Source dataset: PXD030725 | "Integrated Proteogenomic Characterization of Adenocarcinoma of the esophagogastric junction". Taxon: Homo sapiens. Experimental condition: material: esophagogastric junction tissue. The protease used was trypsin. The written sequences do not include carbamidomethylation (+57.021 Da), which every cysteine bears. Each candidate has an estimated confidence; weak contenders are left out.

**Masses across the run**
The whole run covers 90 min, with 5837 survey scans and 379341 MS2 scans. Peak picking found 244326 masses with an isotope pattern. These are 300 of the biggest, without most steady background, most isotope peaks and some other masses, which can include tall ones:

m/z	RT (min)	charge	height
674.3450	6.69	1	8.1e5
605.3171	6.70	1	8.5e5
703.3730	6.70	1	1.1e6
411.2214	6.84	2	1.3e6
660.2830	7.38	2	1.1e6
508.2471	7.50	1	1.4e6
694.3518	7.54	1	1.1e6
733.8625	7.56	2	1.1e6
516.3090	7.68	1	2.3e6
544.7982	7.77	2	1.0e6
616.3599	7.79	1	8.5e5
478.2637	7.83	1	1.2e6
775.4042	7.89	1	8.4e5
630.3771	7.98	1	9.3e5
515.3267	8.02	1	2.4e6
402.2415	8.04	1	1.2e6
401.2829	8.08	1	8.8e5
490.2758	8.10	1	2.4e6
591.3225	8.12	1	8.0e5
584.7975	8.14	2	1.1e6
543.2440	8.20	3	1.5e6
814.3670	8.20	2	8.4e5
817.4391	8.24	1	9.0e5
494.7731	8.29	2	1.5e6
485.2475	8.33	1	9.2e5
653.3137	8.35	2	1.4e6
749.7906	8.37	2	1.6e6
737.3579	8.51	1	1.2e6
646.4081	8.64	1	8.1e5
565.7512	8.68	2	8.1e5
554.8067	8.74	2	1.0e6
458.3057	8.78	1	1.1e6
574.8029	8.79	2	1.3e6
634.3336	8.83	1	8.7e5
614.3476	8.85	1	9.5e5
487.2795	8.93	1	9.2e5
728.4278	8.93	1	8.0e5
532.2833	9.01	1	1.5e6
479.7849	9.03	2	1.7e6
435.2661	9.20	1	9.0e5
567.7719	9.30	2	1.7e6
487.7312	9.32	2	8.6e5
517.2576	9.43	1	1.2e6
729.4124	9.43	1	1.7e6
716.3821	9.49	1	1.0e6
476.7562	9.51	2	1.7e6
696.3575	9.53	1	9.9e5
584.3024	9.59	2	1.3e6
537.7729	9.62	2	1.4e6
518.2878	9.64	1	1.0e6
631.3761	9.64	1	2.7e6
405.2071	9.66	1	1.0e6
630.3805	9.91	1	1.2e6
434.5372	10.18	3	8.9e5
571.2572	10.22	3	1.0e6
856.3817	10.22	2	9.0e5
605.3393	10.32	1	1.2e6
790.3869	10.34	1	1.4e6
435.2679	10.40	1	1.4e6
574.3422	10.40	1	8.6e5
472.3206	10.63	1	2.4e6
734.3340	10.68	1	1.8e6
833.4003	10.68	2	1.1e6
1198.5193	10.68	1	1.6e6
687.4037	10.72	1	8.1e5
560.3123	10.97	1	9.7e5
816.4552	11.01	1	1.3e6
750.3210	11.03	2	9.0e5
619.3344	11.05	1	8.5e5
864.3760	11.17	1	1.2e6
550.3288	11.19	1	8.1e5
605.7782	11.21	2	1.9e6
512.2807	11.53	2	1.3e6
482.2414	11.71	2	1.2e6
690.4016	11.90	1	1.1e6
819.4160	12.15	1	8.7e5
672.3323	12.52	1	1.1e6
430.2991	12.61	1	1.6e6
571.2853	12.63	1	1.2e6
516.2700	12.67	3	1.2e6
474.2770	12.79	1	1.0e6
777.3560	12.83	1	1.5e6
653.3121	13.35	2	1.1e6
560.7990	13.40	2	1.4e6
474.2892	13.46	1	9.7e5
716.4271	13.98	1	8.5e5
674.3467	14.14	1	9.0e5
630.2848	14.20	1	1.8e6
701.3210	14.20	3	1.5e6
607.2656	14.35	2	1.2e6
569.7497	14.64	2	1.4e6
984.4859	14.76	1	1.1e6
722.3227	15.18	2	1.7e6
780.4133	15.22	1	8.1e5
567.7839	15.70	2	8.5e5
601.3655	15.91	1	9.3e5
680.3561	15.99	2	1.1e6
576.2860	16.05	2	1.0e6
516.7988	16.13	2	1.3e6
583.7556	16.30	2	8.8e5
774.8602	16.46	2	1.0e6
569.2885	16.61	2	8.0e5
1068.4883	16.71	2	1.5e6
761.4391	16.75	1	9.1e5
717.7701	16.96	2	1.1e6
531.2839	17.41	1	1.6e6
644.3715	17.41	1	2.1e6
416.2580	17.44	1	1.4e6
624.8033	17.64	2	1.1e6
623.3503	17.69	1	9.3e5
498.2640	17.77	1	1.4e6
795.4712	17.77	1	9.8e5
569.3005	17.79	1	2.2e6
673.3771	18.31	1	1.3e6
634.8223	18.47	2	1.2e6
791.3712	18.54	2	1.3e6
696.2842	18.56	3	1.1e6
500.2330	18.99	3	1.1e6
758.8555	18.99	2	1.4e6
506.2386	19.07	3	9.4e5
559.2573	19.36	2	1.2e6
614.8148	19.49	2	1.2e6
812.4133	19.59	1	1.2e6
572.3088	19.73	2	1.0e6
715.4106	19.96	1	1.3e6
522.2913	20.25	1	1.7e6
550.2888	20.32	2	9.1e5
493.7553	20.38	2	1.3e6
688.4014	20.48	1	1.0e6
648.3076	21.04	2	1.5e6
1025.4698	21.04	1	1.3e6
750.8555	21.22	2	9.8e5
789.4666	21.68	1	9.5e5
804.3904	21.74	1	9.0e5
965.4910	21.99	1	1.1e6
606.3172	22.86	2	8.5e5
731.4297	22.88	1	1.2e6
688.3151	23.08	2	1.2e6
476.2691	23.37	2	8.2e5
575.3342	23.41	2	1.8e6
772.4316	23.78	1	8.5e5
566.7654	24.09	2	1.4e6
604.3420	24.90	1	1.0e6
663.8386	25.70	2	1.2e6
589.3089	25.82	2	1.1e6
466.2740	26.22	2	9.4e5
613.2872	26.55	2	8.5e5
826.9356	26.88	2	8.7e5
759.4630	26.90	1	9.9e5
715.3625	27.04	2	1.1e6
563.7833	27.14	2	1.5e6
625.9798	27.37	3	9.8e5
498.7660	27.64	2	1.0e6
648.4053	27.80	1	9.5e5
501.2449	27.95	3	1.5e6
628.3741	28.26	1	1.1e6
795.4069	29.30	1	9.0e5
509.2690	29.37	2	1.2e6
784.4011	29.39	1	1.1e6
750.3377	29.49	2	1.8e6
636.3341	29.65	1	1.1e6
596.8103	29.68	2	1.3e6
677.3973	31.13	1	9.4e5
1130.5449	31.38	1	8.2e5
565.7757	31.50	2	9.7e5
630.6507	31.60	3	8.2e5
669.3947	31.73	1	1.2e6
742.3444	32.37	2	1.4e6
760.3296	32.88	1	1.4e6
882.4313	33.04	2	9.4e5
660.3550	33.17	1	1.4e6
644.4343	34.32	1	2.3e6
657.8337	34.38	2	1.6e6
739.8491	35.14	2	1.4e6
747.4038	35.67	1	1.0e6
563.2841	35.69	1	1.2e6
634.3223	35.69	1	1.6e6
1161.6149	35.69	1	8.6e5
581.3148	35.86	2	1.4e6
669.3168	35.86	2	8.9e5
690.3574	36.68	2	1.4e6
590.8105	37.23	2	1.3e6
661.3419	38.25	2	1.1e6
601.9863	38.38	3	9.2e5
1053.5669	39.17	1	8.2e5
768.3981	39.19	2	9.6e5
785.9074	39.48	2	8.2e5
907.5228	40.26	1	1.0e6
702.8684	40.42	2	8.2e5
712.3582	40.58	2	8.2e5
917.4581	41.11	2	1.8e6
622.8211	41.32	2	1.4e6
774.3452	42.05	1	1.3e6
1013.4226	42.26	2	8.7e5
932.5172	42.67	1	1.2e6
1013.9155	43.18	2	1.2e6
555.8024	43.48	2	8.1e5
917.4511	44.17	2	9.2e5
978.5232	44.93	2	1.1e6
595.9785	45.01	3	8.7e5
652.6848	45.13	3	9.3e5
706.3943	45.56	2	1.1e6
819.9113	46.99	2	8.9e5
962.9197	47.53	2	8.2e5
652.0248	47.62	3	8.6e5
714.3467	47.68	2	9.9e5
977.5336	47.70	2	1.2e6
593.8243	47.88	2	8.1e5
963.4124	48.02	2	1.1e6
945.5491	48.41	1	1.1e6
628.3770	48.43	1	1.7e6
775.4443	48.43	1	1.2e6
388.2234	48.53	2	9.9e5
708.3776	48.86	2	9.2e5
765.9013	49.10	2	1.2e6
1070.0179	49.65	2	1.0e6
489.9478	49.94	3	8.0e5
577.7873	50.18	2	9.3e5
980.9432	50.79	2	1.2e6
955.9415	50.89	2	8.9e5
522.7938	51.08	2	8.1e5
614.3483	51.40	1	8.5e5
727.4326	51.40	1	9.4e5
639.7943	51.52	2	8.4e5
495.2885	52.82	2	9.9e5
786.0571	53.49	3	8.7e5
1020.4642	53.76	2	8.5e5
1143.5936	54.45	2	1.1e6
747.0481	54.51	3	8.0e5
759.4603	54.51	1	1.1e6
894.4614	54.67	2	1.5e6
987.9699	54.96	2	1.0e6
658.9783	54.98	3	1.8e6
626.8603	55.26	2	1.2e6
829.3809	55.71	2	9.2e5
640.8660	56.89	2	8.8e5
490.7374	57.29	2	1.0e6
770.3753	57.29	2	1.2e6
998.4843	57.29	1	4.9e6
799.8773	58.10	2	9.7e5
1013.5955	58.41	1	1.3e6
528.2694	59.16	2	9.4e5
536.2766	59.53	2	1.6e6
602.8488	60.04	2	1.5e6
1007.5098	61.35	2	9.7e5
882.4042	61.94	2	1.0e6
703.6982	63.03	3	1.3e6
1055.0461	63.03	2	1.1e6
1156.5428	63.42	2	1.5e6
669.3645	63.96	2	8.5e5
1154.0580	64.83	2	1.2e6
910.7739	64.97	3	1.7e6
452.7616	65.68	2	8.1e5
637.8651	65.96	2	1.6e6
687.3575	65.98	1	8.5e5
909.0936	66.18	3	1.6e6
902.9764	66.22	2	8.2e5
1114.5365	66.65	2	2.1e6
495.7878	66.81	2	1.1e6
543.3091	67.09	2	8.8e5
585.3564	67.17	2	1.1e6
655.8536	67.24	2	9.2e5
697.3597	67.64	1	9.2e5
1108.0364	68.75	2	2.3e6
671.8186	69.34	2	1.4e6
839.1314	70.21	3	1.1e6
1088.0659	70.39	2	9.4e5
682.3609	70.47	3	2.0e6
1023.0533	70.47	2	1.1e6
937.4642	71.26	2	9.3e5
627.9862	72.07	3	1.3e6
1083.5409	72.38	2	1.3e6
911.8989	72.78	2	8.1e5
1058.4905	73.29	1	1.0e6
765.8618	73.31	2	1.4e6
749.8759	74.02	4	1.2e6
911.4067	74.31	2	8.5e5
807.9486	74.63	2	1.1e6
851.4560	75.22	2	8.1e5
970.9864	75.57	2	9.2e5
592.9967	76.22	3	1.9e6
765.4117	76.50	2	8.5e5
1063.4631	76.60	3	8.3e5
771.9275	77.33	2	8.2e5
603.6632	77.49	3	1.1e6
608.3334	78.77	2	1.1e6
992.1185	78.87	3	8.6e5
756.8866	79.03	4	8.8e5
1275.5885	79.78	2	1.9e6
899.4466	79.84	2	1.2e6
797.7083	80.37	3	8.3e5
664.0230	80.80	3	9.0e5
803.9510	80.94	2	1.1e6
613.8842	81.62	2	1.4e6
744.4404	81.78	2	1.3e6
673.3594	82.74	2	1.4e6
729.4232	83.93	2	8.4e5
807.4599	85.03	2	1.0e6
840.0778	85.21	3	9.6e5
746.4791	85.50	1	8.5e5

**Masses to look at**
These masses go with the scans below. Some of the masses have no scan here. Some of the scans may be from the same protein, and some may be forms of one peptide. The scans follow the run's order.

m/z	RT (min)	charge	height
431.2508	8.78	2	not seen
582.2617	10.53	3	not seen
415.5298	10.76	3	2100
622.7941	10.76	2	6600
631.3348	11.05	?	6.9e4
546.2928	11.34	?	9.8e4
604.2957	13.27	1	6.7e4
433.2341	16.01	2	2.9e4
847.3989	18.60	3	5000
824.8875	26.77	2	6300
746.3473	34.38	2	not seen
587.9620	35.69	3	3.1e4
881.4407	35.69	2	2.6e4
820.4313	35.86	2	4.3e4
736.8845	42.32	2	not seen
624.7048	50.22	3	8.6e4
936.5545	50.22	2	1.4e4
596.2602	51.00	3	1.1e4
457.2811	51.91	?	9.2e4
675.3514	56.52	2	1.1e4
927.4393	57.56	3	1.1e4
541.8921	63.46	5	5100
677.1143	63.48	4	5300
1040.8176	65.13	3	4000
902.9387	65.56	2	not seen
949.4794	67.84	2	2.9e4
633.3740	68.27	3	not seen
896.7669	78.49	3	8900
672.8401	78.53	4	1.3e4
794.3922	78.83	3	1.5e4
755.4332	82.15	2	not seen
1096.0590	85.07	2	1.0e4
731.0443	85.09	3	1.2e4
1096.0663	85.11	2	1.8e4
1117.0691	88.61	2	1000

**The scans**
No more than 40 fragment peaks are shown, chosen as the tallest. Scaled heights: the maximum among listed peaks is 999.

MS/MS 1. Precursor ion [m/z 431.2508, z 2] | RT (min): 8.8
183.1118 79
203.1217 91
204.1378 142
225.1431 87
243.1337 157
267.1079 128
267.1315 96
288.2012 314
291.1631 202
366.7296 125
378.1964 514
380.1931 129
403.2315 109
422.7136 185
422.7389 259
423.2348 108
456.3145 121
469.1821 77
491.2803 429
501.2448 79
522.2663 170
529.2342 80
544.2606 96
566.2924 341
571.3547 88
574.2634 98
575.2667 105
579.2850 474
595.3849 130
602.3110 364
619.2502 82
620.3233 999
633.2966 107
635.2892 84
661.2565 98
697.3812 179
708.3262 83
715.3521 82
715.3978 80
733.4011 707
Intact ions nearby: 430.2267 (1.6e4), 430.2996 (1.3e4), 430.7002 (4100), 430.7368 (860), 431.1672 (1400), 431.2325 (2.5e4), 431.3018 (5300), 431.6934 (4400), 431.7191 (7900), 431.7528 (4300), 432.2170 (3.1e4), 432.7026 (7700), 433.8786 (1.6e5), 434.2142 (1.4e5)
Fragment ions: {"204.1378": "y2+", "291.1631": "y3+", "378.1964": "y4+", "491.2803": "y5+", "620.3233": "y6+", "733.4011": "y7+", "571.3547": "b5+", "715.3978": "b7+", "602.3110": "y6-H2O+", "697.3812": "b7-H2O+", "422.7389": "p-NH3++", "243.1337": "int. LE"}
First choice: KLEISSGK [0.99]
Protein: Polyribonucleotide nucleotidyltransferase 1, mitochondrial (PNPT1, Q8TCS8)

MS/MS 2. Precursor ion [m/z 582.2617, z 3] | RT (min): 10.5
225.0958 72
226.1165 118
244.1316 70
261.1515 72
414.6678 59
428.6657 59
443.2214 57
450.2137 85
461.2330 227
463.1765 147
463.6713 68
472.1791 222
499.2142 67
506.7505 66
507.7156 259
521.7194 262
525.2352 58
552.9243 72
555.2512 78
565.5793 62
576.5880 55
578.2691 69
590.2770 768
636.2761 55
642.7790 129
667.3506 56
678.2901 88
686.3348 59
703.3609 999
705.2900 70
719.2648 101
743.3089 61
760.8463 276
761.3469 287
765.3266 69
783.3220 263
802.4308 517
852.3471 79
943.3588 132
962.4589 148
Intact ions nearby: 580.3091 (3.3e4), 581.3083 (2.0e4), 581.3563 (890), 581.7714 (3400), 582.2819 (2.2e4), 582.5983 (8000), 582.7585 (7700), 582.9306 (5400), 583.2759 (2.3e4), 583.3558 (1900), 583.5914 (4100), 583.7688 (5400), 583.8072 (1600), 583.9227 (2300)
Fragment ions: {"261.1515": "y2+", "461.2330": "y4+", "590.2770": "y5+", "703.3609": "y6+", "802.4308": "y7+", "962.4589": "y8+", "760.8463": "y13++", "225.0958": "b2+", "525.2352": "b5+", "783.3220": "b7+", "943.3588": "b8+", "472.1791": "b8++", "521.7194": "b9++", "578.2691": "b10++", "642.7790": "b11++", "678.2901": "b12++", "244.1316": "y2-NH3+", "443.2214": "y4-H2O+", "686.3348": "y6-NH3+", "636.2761": "b6-H2O+", "765.3266": "b7-H2O+", "463.1765": "b8-H2O++", "463.6713": "b8-NH3++", "576.5880": "p-NH3+++", "761.3469": "y13++ M+1"}
First choice: SHGKDEECVLEAENK [0.99]
Protein: B-cell receptor-associated protein 29 (BCAP29, Q9UHQ4)

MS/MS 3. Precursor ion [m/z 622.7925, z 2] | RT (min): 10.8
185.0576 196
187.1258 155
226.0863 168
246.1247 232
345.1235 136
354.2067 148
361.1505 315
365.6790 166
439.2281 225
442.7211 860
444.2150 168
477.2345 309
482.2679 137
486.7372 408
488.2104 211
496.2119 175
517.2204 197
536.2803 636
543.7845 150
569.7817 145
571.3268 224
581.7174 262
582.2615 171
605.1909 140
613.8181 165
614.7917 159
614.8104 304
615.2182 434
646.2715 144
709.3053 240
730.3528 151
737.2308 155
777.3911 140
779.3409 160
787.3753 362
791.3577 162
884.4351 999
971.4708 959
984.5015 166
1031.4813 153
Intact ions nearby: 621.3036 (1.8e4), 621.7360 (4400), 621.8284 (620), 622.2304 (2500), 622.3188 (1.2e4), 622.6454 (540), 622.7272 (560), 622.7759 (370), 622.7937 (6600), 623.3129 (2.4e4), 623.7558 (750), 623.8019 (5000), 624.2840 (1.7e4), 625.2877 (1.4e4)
Fragment ions: {"439.2281": "y3+", "536.2803": "y4+", "730.3528": "y6+", "365.6790": "y6++", "787.3753": "y7+", "884.4351": "y8+", "442.7211": "y8++", "971.4708": "y9+", "361.1505": "b3+", "709.3053": "b7+", "477.2345": "y9-H2O++", "246.1247": "a2+"}
First choice: CLSPGGHPTYR [0.99]
Protein: FAD synthase (FLAD1, Q8NFF5)

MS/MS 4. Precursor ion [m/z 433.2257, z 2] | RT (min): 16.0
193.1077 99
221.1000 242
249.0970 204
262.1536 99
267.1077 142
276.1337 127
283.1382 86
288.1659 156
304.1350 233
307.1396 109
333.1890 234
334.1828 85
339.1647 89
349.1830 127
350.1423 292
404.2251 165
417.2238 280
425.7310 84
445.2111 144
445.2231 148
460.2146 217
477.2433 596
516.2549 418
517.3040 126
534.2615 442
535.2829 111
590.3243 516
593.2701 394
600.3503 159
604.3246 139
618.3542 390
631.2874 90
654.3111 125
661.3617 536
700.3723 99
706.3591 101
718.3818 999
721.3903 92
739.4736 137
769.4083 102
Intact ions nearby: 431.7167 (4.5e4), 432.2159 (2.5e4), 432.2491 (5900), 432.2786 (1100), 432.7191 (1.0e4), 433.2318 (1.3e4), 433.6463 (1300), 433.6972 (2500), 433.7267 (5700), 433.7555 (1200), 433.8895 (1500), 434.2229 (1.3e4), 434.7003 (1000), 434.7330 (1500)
Fragment ions: {"262.1536": "y2+", "349.1830": "y3+", "477.2433": "y4+", "590.3243": "y5+", "661.3617": "y6+", "718.3818": "y7+", "276.1337": "b3+", "460.2146": "y4-NH3+", "700.3723": "y7-H2O+"}
First choice: FGALQSSR [0.99]
Protein: Pyruvate dehydrogenase phosphatase regulatory subunit, mitochondrial (PDPR, Q8NCN5)

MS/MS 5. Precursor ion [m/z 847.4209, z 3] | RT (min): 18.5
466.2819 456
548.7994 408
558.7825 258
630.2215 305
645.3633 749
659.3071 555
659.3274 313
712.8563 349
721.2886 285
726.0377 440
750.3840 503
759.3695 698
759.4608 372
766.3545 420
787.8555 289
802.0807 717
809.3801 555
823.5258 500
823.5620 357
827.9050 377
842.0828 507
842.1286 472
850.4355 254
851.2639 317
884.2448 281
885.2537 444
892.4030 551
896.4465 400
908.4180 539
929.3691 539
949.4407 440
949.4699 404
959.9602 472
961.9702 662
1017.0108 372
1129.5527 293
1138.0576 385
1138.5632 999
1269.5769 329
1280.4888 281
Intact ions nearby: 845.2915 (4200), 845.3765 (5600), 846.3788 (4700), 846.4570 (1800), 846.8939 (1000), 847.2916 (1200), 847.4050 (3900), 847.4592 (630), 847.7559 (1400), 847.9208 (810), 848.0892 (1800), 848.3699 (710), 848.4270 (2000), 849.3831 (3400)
Fragment ions: {"645.3633": "y5+", "712.8563": "y12++", "959.9602": "y16++", "1138.0576": "y19++", "750.3840": "b6+", "558.7825": "b9++", "787.8555": "b13++", "1129.5527": "y19-NH3++", "1138.5632": "y19++ M+1"}
First choice: HKENLQHTQAEEEAHLLTQQR [0.90]
Protein: Serine/threonine-protein kinase TAO3 (TAOK3, Q9H2K8)

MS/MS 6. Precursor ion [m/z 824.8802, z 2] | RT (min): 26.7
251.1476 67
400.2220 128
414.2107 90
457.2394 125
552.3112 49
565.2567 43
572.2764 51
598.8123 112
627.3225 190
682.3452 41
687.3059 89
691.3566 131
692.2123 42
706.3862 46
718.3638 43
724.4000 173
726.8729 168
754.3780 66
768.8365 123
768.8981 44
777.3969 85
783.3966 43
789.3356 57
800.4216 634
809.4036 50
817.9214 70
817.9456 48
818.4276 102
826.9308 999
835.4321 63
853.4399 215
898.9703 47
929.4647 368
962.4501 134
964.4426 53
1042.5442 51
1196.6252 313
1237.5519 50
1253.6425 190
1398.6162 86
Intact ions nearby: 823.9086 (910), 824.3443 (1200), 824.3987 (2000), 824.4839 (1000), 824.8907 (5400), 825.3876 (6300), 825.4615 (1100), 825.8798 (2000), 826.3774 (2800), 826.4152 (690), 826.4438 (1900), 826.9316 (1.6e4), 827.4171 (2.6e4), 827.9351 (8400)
Fragment ions: {"962.4501": "y8+", "1398.6162": "y12+", "251.1476": "b2+", "414.2107": "b3+", "572.2764": "b5+", "687.3059": "b6+"}
First choice: LHYGTDPCTGQPFR [0.90]
Protein: FAD synthase (FLAD1, Q8NFF5)

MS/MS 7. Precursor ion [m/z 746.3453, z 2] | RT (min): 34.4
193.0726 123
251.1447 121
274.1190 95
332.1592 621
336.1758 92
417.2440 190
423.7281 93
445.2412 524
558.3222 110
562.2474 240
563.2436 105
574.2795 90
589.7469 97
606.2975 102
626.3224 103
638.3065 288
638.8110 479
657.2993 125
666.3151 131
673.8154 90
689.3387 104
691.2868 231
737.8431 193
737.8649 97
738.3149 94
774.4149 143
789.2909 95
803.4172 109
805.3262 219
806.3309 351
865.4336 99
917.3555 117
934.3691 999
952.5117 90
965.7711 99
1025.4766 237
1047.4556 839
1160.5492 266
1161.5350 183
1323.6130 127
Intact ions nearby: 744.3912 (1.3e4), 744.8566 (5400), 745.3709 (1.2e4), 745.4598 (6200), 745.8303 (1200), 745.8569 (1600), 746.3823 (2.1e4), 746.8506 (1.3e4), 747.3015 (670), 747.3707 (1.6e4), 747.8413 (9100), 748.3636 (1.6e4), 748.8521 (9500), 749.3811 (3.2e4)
Fragment ions: {"562.2474": "y4+", "691.2868": "y5+", "805.3262": "y6+", "934.3691": "y7+", "1047.4556": "y8+", "1160.5492": "y9+", "1323.6130": "y10+", "332.1592": "b3+", "445.2412": "b4+", "558.3222": "b5+", "917.3555": "y7-NH3+", "737.8431": "p-NH3++"}
First choice: PAYLLENEEEER [0.99]
Protein: FAD synthase (FLAD1, Q8NFF5)

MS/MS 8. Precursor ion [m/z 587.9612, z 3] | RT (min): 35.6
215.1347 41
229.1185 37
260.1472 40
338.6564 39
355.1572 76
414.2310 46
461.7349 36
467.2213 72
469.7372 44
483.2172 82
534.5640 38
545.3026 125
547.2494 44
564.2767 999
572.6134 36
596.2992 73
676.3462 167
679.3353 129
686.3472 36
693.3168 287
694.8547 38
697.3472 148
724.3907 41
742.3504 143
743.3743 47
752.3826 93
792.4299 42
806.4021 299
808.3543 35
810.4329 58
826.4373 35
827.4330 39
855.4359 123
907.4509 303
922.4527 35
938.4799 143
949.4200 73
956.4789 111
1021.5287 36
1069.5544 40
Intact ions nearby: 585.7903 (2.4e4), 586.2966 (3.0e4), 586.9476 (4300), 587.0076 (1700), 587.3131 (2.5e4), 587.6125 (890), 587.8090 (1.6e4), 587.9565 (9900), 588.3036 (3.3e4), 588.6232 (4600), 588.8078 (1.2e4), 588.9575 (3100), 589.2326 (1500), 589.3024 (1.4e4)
Fragment ions: {"467.2213": "y3+", "564.2767": "y4+", "693.3168": "y5+", "806.4021": "y6+", "907.4509": "y7+", "260.1472": "b2+", "742.3504": "b6+", "855.4359": "b7+", "956.4789": "b8+", "1069.5544": "b9+", "547.2494": "y4-NH3+", "338.6564": "y5-NH3++", "743.3743": "y12-NH3++", "938.4799": "b8-H2O+", "469.7372": "b8-H2O++", "355.1572": "int. PQE", "483.2172": "int. PQEQ", "596.2992": "int. PQEQL", "697.3472": "int. PQEQLT"}
First choice: MKPQEQLTLEPYER [0.99]
Protein: rRNA 2'-O-methyltransferase fibrillarin (FBL, P22087)

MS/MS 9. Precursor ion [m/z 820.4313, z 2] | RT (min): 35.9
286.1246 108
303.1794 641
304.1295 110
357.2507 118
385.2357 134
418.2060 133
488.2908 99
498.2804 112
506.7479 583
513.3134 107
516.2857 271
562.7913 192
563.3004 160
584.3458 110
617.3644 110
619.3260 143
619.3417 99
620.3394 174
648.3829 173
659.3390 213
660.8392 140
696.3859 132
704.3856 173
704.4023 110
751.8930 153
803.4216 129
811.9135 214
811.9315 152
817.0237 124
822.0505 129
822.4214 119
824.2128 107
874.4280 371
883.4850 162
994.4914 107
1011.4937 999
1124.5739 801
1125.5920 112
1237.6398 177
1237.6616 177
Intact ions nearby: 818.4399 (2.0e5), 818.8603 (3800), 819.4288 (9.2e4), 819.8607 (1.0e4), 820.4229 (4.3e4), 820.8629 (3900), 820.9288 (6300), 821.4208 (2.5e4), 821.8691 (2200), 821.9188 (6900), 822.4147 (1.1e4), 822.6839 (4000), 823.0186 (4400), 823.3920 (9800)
Fragment ions: {"303.1794": "y2+", "418.2060": "y3+", "659.3390": "y5+", "874.4280": "y7+", "1011.4937": "y8+", "1124.5739": "y9+", "562.7913": "y9++", "1237.6616": "y10+", "619.3417": "y10++", "704.3856": "y12++", "304.1295": "b3+", "516.2857": "b5+", "286.1246": "b3-H2O+", "498.2804": "b5-H2O+", "660.8392": "b12-NH3++", "488.2908": "a5+", "811.9135": "p-NH3++"}
First choice: MTAVLLHNTQLDQR [0.99]
Protein: Polyribonucleotide nucleotidyltransferase 1, mitochondrial (PNPT1, Q8TCS8)

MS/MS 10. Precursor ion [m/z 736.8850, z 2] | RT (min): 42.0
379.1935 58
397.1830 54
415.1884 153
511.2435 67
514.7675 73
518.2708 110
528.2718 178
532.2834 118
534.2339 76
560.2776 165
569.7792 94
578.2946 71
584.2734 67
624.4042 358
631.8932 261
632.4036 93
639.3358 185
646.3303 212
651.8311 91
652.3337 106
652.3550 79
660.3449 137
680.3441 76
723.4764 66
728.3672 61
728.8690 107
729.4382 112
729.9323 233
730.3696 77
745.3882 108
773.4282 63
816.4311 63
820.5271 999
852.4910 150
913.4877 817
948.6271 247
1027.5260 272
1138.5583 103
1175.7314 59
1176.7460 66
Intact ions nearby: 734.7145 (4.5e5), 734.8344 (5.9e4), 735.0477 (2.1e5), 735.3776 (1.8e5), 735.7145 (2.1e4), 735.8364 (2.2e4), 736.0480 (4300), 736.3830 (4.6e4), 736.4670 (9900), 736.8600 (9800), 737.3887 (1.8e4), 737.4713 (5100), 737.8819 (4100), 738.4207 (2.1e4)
Fragment ions: {"518.2708": "y4+", "646.3303": "y5+", "745.3882": "y6+", "816.4311": "y7+", "913.4877": "y8+", "1027.5260": "y9+", "578.2946": "y10++", "651.8311": "y11++", "560.2776": "b5+", "728.3672": "b7+", "1138.5583": "y10-NH3+", "569.7792": "y10-NH3++", "532.2834": "a5+", "680.3441": "int. PAVQFH", "652.3337": "y11++ M+1"}
First choice: GLFQNPAVQFHSK [0.99]
Protein: FAD synthase (FLAD1, Q8NFF5)

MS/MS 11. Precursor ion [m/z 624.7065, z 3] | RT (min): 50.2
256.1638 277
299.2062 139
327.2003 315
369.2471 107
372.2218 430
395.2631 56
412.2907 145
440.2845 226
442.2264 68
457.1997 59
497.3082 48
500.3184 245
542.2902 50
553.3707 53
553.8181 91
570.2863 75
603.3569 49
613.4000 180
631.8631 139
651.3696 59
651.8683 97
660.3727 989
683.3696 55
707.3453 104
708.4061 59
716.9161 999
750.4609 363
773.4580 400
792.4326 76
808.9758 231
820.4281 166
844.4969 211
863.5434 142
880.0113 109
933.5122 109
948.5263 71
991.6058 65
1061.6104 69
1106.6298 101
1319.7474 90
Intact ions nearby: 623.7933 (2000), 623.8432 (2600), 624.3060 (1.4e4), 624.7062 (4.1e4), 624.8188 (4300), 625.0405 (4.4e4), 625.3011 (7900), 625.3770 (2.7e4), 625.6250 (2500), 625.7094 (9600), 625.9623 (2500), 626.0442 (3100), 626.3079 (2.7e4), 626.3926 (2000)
Fragment ions: {"372.2218": "y4+", "500.3184": "y5+", "613.4000": "y6+", "750.4609": "y7+", "863.5434": "y8+", "991.6058": "y9+", "1106.6298": "y10+", "553.8181": "y10++", "603.3569": "y11++", "631.8631": "y12++", "1319.7474": "y13+", "660.3727": "y13++", "716.9161": "y14++", "773.4580": "y15++", "808.9758": "y16++", "844.4969": "y17++", "880.0113": "y18++", "256.1638": "b3+", "327.2003": "b4+", "440.2845": "b5+", "553.3707": "b6+", "651.3696": "y13-H2O++", "651.8683": "y13-NH3++", "708.4061": "y14-NH3++", "299.2062": "a4+", "412.2907": "a5+", "369.2471": "int. AAIL"}
First choice: LAAAILGGVDQIHIKPGAK [0.99]
Protein: rRNA 2'-O-methyltransferase fibrillarin (FBL, P22087)

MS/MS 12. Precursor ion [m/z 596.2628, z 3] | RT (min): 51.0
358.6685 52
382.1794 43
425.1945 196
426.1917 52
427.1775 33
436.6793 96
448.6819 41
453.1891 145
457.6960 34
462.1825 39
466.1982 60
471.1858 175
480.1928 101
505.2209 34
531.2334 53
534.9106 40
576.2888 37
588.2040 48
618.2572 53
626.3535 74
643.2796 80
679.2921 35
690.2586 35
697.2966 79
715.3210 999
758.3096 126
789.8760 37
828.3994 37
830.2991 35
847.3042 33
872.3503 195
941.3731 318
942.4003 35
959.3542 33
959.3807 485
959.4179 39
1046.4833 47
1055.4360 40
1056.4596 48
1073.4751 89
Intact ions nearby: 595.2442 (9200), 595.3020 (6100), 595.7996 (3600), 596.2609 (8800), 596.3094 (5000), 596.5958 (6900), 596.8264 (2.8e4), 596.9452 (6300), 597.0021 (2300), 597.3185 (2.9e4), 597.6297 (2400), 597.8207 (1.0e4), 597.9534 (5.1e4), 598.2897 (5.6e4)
Fragment ions: {"531.2334": "y4+", "715.3210": "y6+", "828.3994": "y7+", "643.2796": "b6+", "758.3096": "b7+", "872.3503": "b8+", "436.6793": "b8++", "959.3807": "b9+", "480.1928": "b9++", "941.3731": "b9-H2O+", "471.1858": "b9-H2O++", "1055.4360": "b10-NH3+", "453.1891": "int. PSMH"}
First choice: LGDHGYDNSLPSMHPF [0.90]
Protein: Bis(5'-adenosyl)-triphosphatase ENPP4 (ENPP4, Q9Y6X5)

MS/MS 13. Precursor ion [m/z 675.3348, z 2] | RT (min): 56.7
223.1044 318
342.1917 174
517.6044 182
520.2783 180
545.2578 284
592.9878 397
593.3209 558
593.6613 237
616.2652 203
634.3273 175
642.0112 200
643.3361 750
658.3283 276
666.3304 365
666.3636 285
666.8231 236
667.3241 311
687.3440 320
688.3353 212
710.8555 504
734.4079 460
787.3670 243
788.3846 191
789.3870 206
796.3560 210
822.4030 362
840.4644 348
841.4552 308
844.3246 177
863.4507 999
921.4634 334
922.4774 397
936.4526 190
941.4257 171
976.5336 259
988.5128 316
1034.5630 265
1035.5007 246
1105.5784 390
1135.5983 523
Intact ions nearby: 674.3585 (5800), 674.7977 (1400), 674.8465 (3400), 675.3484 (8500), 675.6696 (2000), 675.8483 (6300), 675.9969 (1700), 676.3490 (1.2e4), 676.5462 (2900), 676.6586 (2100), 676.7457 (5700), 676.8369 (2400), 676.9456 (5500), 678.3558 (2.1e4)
Fragment ions: {"520.2783": "y4+", "734.4079": "y6+", "863.4507": "y7+", "976.5336": "y8+", "1105.5784": "y9+", "616.2652": "b5+", "941.4257": "b8-H2O+", "643.3361": "p-CH4SO++", "666.3304": "p-H2O++", "666.8231": "p-NH3++", "667.3241": "p-NH3++ M+1"}
First choice: M[+15.9949]PELETLEIMK [0.99]
Protein: Pyruvate dehydrogenase phosphatase regulatory subunit, mitochondrial (PDPR, Q8NCN5)

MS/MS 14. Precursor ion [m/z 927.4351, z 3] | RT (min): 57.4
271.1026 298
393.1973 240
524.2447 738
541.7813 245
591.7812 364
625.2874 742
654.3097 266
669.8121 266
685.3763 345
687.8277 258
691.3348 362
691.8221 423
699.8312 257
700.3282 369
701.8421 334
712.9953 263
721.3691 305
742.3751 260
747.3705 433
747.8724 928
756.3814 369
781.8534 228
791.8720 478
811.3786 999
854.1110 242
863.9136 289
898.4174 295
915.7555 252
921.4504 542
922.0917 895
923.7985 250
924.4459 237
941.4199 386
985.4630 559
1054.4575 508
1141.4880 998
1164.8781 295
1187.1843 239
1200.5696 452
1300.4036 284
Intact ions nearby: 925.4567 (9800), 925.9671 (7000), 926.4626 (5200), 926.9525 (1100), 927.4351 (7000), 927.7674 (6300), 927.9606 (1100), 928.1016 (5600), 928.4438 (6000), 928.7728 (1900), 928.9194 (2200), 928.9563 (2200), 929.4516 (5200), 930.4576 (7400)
Fragment ions: {"524.2447": "y4+", "625.2874": "y5+", "811.3786": "y6+", "1054.4575": "y8+", "1141.4880": "y9+", "691.8221": "y11++", "898.4174": "y23+++", "685.3763": "b6+", "1200.5696": "b11+", "699.8312": "b13++", "756.3814": "b14++", "863.9136": "b16++", "985.4630": "b18++", "781.8534": "y13-H2O++", "591.7812": "b11-H2O++", "691.3348": "b13-NH3++", "747.3705": "b14-H2O++", "747.8724": "b14-NH3++", "700.3282": "b13++ M+1"}
First choice: SALYHIAQNDSPTLQSNEWTDSFR [0.90]
Protein: Serine/threonine-protein kinase TAO3 (TAOK3, Q9H2K8)

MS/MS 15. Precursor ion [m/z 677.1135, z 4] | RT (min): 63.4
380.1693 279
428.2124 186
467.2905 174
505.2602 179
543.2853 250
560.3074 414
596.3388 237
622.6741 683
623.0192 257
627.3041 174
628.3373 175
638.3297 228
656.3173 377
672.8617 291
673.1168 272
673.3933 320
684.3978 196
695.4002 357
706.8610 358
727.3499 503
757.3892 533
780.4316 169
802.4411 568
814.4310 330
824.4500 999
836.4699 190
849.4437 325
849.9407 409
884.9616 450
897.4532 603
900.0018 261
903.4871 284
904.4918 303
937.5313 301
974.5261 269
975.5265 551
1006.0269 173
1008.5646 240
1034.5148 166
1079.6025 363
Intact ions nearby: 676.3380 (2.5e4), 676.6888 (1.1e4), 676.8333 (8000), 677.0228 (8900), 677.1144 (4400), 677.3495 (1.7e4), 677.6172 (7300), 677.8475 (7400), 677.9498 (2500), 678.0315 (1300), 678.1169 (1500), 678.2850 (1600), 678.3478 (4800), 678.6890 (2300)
Fragment ions: {"380.1693": "y3+", "656.3173": "y5+", "727.3499": "y6+", "897.4532": "y8+", "1034.5148": "y9+", "638.3297": "y12++", "706.8610": "y13++", "757.3892": "y14++", "505.2602": "y14+++", "849.4437": "y16++", "884.9616": "y17++", "1006.0269": "y19++", "467.2905": "b4+", "596.3388": "b5+", "695.4002": "b6+", "824.4500": "b7+", "937.5313": "b8+", "1008.5646": "b9+", "1079.6025": "b10+", "836.4699": "b16++", "622.6741": "b18+++", "672.8617": "p-NH3++++", "673.1168": "p-NH3++++ M+1", "849.9407": "y16++ M+1"}
First choice: KPLQEVEIAAITHGALHGLAYLHSH [0.99]
Protein: Serine/threonine-protein kinase TAO3 (TAOK3, Q9H2K8)

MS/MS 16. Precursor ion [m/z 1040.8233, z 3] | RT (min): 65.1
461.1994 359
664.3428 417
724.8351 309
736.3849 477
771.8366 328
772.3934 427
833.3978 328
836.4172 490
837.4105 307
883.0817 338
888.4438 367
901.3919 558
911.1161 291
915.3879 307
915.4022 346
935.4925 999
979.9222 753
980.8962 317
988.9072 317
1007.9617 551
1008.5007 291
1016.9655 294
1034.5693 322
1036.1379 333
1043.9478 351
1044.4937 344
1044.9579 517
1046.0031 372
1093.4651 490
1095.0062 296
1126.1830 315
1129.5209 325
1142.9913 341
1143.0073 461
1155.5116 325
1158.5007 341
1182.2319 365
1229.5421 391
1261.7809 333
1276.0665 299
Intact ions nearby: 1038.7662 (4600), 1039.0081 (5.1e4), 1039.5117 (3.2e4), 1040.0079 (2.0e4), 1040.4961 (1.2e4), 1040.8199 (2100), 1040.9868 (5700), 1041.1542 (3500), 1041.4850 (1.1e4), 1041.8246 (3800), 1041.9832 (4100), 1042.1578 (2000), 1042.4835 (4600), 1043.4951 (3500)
Fragment ions: {"664.3428": "y5+", "836.4172": "y7+", "935.4925": "y8+", "1034.5693": "y9+", "771.8366": "b13++", "915.4022": "b16++", "979.9222": "b17++", "1043.9478": "b18++", "1093.4651": "b19++", "1143.0073": "b20++"}
First choice: HVCLGFVHNFSEDTGEEQVVTADFINR [0.90]
Protein: Pyruvate dehydrogenase phosphatase regulatory subunit, mitochondrial (PDPR, Q8NCN5)

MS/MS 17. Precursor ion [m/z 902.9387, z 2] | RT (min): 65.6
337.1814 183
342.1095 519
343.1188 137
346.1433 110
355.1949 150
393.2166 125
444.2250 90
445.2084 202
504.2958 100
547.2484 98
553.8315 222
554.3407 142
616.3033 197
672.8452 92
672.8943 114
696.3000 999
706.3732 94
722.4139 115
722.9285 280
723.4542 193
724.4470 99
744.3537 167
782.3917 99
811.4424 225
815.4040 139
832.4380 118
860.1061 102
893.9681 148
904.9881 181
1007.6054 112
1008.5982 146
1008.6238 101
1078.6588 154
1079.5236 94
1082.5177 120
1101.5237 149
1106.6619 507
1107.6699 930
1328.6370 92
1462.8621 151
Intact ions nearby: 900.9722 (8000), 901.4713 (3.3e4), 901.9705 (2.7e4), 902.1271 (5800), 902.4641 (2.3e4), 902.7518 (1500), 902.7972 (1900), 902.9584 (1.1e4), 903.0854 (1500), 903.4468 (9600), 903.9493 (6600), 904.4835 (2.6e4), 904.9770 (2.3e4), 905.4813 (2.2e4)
Fragment ions: {"616.3033": "y5+", "744.3537": "y6+", "815.4040": "y7+", "346.1433": "b3+", "445.2084": "b4+", "1082.5177": "y10-H2O+"}
First choice: MVDVIFADVAQPDQTR [0.80]
Protein: rRNA 2'-O-methyltransferase fibrillarin (FBL, P22087), if the peptide is right

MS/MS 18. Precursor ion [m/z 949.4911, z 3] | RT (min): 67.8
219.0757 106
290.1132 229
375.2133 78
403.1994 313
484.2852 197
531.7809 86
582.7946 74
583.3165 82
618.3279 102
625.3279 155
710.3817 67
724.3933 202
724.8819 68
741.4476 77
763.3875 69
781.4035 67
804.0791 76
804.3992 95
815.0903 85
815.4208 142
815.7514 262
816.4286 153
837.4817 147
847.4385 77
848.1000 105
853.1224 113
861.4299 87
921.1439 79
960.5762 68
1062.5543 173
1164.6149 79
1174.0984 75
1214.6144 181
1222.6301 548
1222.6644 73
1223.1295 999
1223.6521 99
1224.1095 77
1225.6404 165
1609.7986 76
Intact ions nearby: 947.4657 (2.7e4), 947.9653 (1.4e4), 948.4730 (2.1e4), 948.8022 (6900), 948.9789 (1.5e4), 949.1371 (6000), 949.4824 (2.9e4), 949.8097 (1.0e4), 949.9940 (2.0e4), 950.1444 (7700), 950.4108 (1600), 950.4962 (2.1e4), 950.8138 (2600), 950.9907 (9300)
Fragment ions: {"484.2852": "y4+", "1062.5543": "y10+", "531.7809": "y10++", "804.3992": "y16++", "1174.0984": "y23++", "1222.6301": "y24++", "853.1224": "y25+++", "219.0757": "b2+", "290.1132": "b3+", "403.1994": "b4+", "1222.6644": "b12-NH3+", "625.3279": "int. PTQAQV", "1223.1295": "y24++ M+1"}
First choice: SMALPTQAQVVICGGGITGTSVAYHLSK [0.90]
Protein: Pyruvate dehydrogenase phosphatase regulatory subunit, mitochondrial (PDPR, Q8NCN5)

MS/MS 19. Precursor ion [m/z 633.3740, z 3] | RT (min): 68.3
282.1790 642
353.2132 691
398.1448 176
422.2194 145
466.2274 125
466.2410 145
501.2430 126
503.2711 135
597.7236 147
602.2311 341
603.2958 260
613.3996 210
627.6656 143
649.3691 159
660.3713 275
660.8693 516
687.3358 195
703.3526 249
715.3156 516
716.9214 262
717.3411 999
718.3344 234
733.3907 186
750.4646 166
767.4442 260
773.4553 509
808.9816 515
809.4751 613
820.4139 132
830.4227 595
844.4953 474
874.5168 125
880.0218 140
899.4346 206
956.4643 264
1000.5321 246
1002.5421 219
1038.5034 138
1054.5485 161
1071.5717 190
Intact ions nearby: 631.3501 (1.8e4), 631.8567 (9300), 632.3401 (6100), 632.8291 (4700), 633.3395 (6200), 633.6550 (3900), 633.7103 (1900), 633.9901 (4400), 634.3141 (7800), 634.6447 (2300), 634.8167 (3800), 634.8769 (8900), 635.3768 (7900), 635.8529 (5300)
Fragment ions: {"613.3996": "y6+", "750.4646": "y7+", "660.3713": "y13++", "716.9214": "y14++", "773.4553": "y15++", "808.9816": "y16++", "844.4953": "y17++", "880.0218": "y18++", "282.1790": "b3+", "353.2132": "b4+"}
First choice: [+26.0157]-LAAAILGGVDQIHIKPGAK [0.35]
Protein: rRNA 2'-O-methyltransferase fibrillarin (FBL, P22087), if the peptide is right

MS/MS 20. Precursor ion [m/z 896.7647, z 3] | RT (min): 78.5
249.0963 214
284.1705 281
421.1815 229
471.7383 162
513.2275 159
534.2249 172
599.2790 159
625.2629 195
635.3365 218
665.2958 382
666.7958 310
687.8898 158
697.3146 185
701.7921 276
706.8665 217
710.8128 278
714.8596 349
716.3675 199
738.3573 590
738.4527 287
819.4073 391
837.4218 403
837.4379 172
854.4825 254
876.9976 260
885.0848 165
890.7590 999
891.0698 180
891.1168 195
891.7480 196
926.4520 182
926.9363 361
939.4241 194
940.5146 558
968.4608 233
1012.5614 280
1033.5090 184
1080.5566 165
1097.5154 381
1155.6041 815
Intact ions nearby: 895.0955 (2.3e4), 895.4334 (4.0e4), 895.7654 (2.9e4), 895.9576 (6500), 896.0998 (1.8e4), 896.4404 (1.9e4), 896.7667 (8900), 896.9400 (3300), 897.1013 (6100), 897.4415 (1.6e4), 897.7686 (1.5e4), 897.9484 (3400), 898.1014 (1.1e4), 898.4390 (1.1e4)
Fragment ions: {"284.1705": "y2+", "738.4527": "y6+", "940.5146": "y8+", "1155.6041": "y11+", "714.8596": "y13++", "926.4520": "y16++", "625.2629": "b5+", "738.3573": "b6+", "837.4218": "b7+", "968.4608": "b8+", "1097.5154": "b9+", "710.8128": "b11++", "1080.5566": "y10-H2O+", "249.0963": "b2-H2O+", "421.1815": "b4-H2O+", "819.4073": "b7-H2O+", "701.7921": "b11-H2O++", "890.7590": "p-H2O+++"}
First choice: EHTAWLVMEYCLGSASDLLEVHK [0.99]
Protein: Serine/threonine-protein kinase TAO3 (TAOK3, Q9H2K8) (or a close relative)

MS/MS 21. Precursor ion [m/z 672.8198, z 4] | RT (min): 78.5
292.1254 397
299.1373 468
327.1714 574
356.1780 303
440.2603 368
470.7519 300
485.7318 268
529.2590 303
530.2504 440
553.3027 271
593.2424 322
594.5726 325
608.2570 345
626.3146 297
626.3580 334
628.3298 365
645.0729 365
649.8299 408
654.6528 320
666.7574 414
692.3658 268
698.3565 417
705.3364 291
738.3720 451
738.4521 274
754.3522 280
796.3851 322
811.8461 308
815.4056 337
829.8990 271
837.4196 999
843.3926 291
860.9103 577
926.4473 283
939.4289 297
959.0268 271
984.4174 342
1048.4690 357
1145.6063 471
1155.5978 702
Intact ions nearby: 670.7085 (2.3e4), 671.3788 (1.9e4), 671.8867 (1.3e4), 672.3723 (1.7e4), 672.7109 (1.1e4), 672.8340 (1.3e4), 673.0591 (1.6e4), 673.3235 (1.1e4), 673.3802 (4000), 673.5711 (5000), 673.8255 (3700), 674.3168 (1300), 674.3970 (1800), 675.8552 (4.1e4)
Same neutral mass as scan 20, in a different charge state and at about the same time. The peaks in common include that scan's b7+, y6+, y11+ and y16++.
Fragment ions: {"738.4521": "y6+", "470.7519": "y8++", "1155.5978": "y11+", "796.3851": "y14++", "860.9103": "y15++", "926.4473": "y16++", "837.4196": "b7+"}
First choice: EHTAWLVMEYCLGSASDLLEVHK [0.90]
Protein: Serine/threonine-protein kinase TAO3 (TAOK3, Q9H2K8) (or a close relative)

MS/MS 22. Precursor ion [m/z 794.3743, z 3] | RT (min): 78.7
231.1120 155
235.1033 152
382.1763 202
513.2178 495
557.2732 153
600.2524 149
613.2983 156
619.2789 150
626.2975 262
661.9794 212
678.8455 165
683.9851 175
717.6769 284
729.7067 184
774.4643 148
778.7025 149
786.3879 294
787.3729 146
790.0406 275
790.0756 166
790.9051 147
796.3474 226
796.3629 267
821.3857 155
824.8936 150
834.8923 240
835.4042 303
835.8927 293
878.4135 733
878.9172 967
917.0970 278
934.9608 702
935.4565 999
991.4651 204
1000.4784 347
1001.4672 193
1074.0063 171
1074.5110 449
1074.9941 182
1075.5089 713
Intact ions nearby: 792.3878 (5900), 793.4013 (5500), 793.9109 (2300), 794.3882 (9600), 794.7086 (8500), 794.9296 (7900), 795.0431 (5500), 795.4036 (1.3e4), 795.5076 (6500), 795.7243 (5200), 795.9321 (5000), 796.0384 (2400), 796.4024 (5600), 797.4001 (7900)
Fragment ions: {"1000.4784": "y7+", "786.3879": "y12++", "834.8923": "y13++", "878.4135": "y14++", "934.9608": "y15++", "1074.0063": "y17++", "235.1033": "b2+", "382.1763": "b3+", "513.2178": "b4+", "626.2975": "b5+", "991.4651": "y16-H2O++", "878.9172": "y14++ M+1", "935.4565": "y15++ M+1"}
First choice: SFFMISPTDQQVHCWAWLK [0.90]
Protein: Pyruvate dehydrogenase phosphatase regulatory subunit, mitochondrial (PDPR, Q8NCN5)

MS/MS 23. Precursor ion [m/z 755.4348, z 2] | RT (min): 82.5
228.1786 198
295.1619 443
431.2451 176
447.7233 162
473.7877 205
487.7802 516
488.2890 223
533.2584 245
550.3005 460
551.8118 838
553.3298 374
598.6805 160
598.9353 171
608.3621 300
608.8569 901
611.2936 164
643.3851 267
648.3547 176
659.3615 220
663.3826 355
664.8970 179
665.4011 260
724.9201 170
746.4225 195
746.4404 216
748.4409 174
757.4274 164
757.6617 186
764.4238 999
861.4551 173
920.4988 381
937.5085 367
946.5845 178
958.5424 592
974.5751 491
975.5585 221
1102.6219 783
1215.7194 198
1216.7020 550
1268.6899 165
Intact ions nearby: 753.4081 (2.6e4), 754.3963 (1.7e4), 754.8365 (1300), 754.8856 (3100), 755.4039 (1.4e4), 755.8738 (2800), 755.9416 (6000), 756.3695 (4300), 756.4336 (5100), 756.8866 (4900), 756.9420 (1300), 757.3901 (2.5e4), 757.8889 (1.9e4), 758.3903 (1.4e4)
Fragment ions: {"295.1619": "y2+", "746.4404": "y6+", "1268.6899": "y11+", "553.3298": "b5+", "764.4238": "b7+", "431.2451": "b8++", "974.5751": "b9+", "487.7802": "b9++", "1102.6219": "b10+", "551.8118": "b10++", "1215.7194": "b11+", "608.3621": "b11++", "664.8970": "b12++", "746.4225": "b7-H2O+", "663.3826": "int. PNPLQI", "665.4011": "b12++ M+1"}
First choice: KLPDVPNPLQILY [0.99]
Protein: FAD synthase (FLAD1, Q8NFF5)

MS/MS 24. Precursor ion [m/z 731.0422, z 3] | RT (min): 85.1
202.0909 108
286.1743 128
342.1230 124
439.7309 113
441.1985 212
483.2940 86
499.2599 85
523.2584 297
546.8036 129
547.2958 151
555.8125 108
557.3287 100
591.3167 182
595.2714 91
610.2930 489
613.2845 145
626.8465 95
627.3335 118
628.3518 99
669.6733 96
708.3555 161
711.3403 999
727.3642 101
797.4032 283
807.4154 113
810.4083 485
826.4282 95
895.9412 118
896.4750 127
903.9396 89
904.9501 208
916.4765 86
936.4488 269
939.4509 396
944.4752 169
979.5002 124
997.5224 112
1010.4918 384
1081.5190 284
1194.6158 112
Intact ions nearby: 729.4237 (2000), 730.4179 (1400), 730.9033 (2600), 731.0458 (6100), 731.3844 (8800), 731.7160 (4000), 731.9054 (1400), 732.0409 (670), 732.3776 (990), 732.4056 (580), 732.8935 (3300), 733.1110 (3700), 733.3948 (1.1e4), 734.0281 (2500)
Fragment ions: {"523.2584": "y4+", "610.2930": "y5+", "711.3403": "y6+", "810.4083": "y7+", "939.4509": "y8+", "1010.4918": "y9+", "1081.5190": "y10+", "1194.6158": "y11+", "903.9396": "y17++", "286.1743": "b3+", "896.4750": "b9+", "997.5224": "b10+", "944.4752": "y18-H2O++", "708.3555": "b7-H2O+", "807.4154": "b8-H2O+", "979.5002": "b10-H2O+", "441.1985": "int. VPDE", "613.2845": "int. PDEVAT"}
First choice: VSVVPDEVATIAAEVTSFSNR [0.99]
Protein: FAD synthase (FLAD1, Q8NFF5)

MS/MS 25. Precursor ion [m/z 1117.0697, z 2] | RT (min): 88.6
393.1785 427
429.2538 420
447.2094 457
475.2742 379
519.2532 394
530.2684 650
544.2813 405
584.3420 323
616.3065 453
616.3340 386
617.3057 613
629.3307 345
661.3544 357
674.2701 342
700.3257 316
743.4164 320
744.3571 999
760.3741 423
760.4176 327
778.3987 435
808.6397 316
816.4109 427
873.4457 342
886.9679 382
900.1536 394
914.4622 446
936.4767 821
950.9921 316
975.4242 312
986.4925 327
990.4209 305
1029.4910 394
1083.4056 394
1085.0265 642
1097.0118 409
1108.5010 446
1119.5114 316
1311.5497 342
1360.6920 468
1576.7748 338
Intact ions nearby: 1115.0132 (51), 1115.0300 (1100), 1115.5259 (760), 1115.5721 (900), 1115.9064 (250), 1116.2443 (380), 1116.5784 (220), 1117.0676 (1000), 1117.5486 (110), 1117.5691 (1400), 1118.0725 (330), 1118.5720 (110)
Fragment ions: {"519.2532": "y4+", "616.3065": "y5+", "744.3571": "y6+", "914.4622": "y8+", "1029.4910": "y9+", "1360.6920": "y12+", "429.2538": "b4+", "873.4457": "b8+", "986.4925": "y18-NH3++"}
First choice: MLIAMVDVIFADVAQPDQTR [0.90]
Protein: rRNA 2'-O-methyltransferase fibrillarin (FBL, P22087)

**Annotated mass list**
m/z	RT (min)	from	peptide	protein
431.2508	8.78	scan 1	KLEISSGK	PNPT1
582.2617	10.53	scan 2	SHGKDEECVLEAENK	BCAP29
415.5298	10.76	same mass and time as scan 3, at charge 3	CLSPGGHPTYR	FLAD1
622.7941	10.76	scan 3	CLSPGGHPTYR	FLAD1
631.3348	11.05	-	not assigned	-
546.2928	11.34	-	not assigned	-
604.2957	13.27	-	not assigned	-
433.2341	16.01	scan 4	FGALQSSR	PDPR
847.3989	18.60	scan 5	HKENLQHTQAEEEAHLLTQQR	TAOK3
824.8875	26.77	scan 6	LHYGTDPCTGQPFR	FLAD1
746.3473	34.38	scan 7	PAYLLENEEEER	FLAD1
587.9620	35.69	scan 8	MKPQEQLTLEPYER	FBL
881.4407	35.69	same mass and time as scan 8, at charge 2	MKPQEQLTLEPYER	FBL
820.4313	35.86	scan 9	MTAVLLHNTQLDQR	PNPT1
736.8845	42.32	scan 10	GLFQNPAVQFHSK	FLAD1
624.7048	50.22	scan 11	LAAAILGGVDQIHIKPGAK	FBL
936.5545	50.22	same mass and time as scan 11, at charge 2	LAAAILGGVDQIHIKPGAK	FBL
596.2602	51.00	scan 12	LGDHGYDNSLPSMHPF	ENPP4
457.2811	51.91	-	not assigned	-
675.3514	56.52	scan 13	M[+15.9949]PELETLEIMK	PDPR
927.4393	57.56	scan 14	SALYHIAQNDSPTLQSNEWTDSFR	TAOK3
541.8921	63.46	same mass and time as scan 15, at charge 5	KPLQEVEIAAITHGALHGLAYLHSH	TAOK3
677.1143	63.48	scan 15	KPLQEVEIAAITHGALHGLAYLHSH	TAOK3
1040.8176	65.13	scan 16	HVCLGFVHNFSEDTGEEQVVTADFINR	PDPR
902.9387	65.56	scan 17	MVDVIFADVAQPDQTR (uncertain)	FBL, if the peptide is right
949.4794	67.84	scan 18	SMALPTQAQVVICGGGITGTSVAYHLSK	PDPR
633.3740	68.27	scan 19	[+26.0157]-LAAAILGGVDQIHIKPGAK (only a guess)	FBL, if the peptide is right
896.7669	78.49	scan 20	EHTAWLVMEYCLGSASDLLEVHK	TAOK3 (or a close relative)
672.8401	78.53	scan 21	EHTAWLVMEYCLGSASDLLEVHK	TAOK3 (or a close relative)
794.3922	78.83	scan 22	SFFMISPTDQQVHCWAWLK	PDPR
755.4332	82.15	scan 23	KLPDVPNPLQILY	FLAD1
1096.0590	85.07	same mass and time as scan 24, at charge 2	VSVVPDEVATIAAEVTSFSNR	FLAD1
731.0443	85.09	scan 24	VSVVPDEVATIAAEVTSFSNR	FLAD1
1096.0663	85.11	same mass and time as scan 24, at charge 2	VSVVPDEVATIAAEVTSFSNR	FLAD1
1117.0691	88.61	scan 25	MLIAMVDVIFADVAQPDQTR	FBL

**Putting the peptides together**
- Scans 1 and 9: 2 peptides of Polyribonucleotide nucleotidyltransferase 1, mitochondrial (PNPT1, Q8TCS8). These scans cover residues 55-62 and 702-715 of its 783 residues.
- Scans 3, 6, 7, 10, 23 and 24: 6 peptides of FAD synthase (FLAD1, Q8NFF5). These scans cover residues 149-169, 229-242, 270-282, 423-435 and 561-583 of its 587 residues.
- Scans 4, 13, 16, 18 and 22: 5 peptides of Pyruvate dehydrogenase phosphatase regulatory subunit, mitochondrial (PDPR, Q8NCN5). These scans cover residues 36-63, 343-353, 420-427, 585-603 and 811-837 of its 879 residues.
- Scans 5, 14, 15, 20 and 21: 4 peptides of Serine/threonine-protein kinase TAO3 (TAOK3, Q9H2K8). These scans cover residues 94-141, 228-251 and 585-605 of its 898 residues. 1 of the peptides could also come from a close relative.
- Scans 8, 11 and 25: 3 peptides of rRNA 2'-O-methyltransferase fibrillarin (FBL, P22087). These scans cover residues 144-162, 225-244 and 291-304 of its 321 residues. Scans 17 and 19 may belong here too.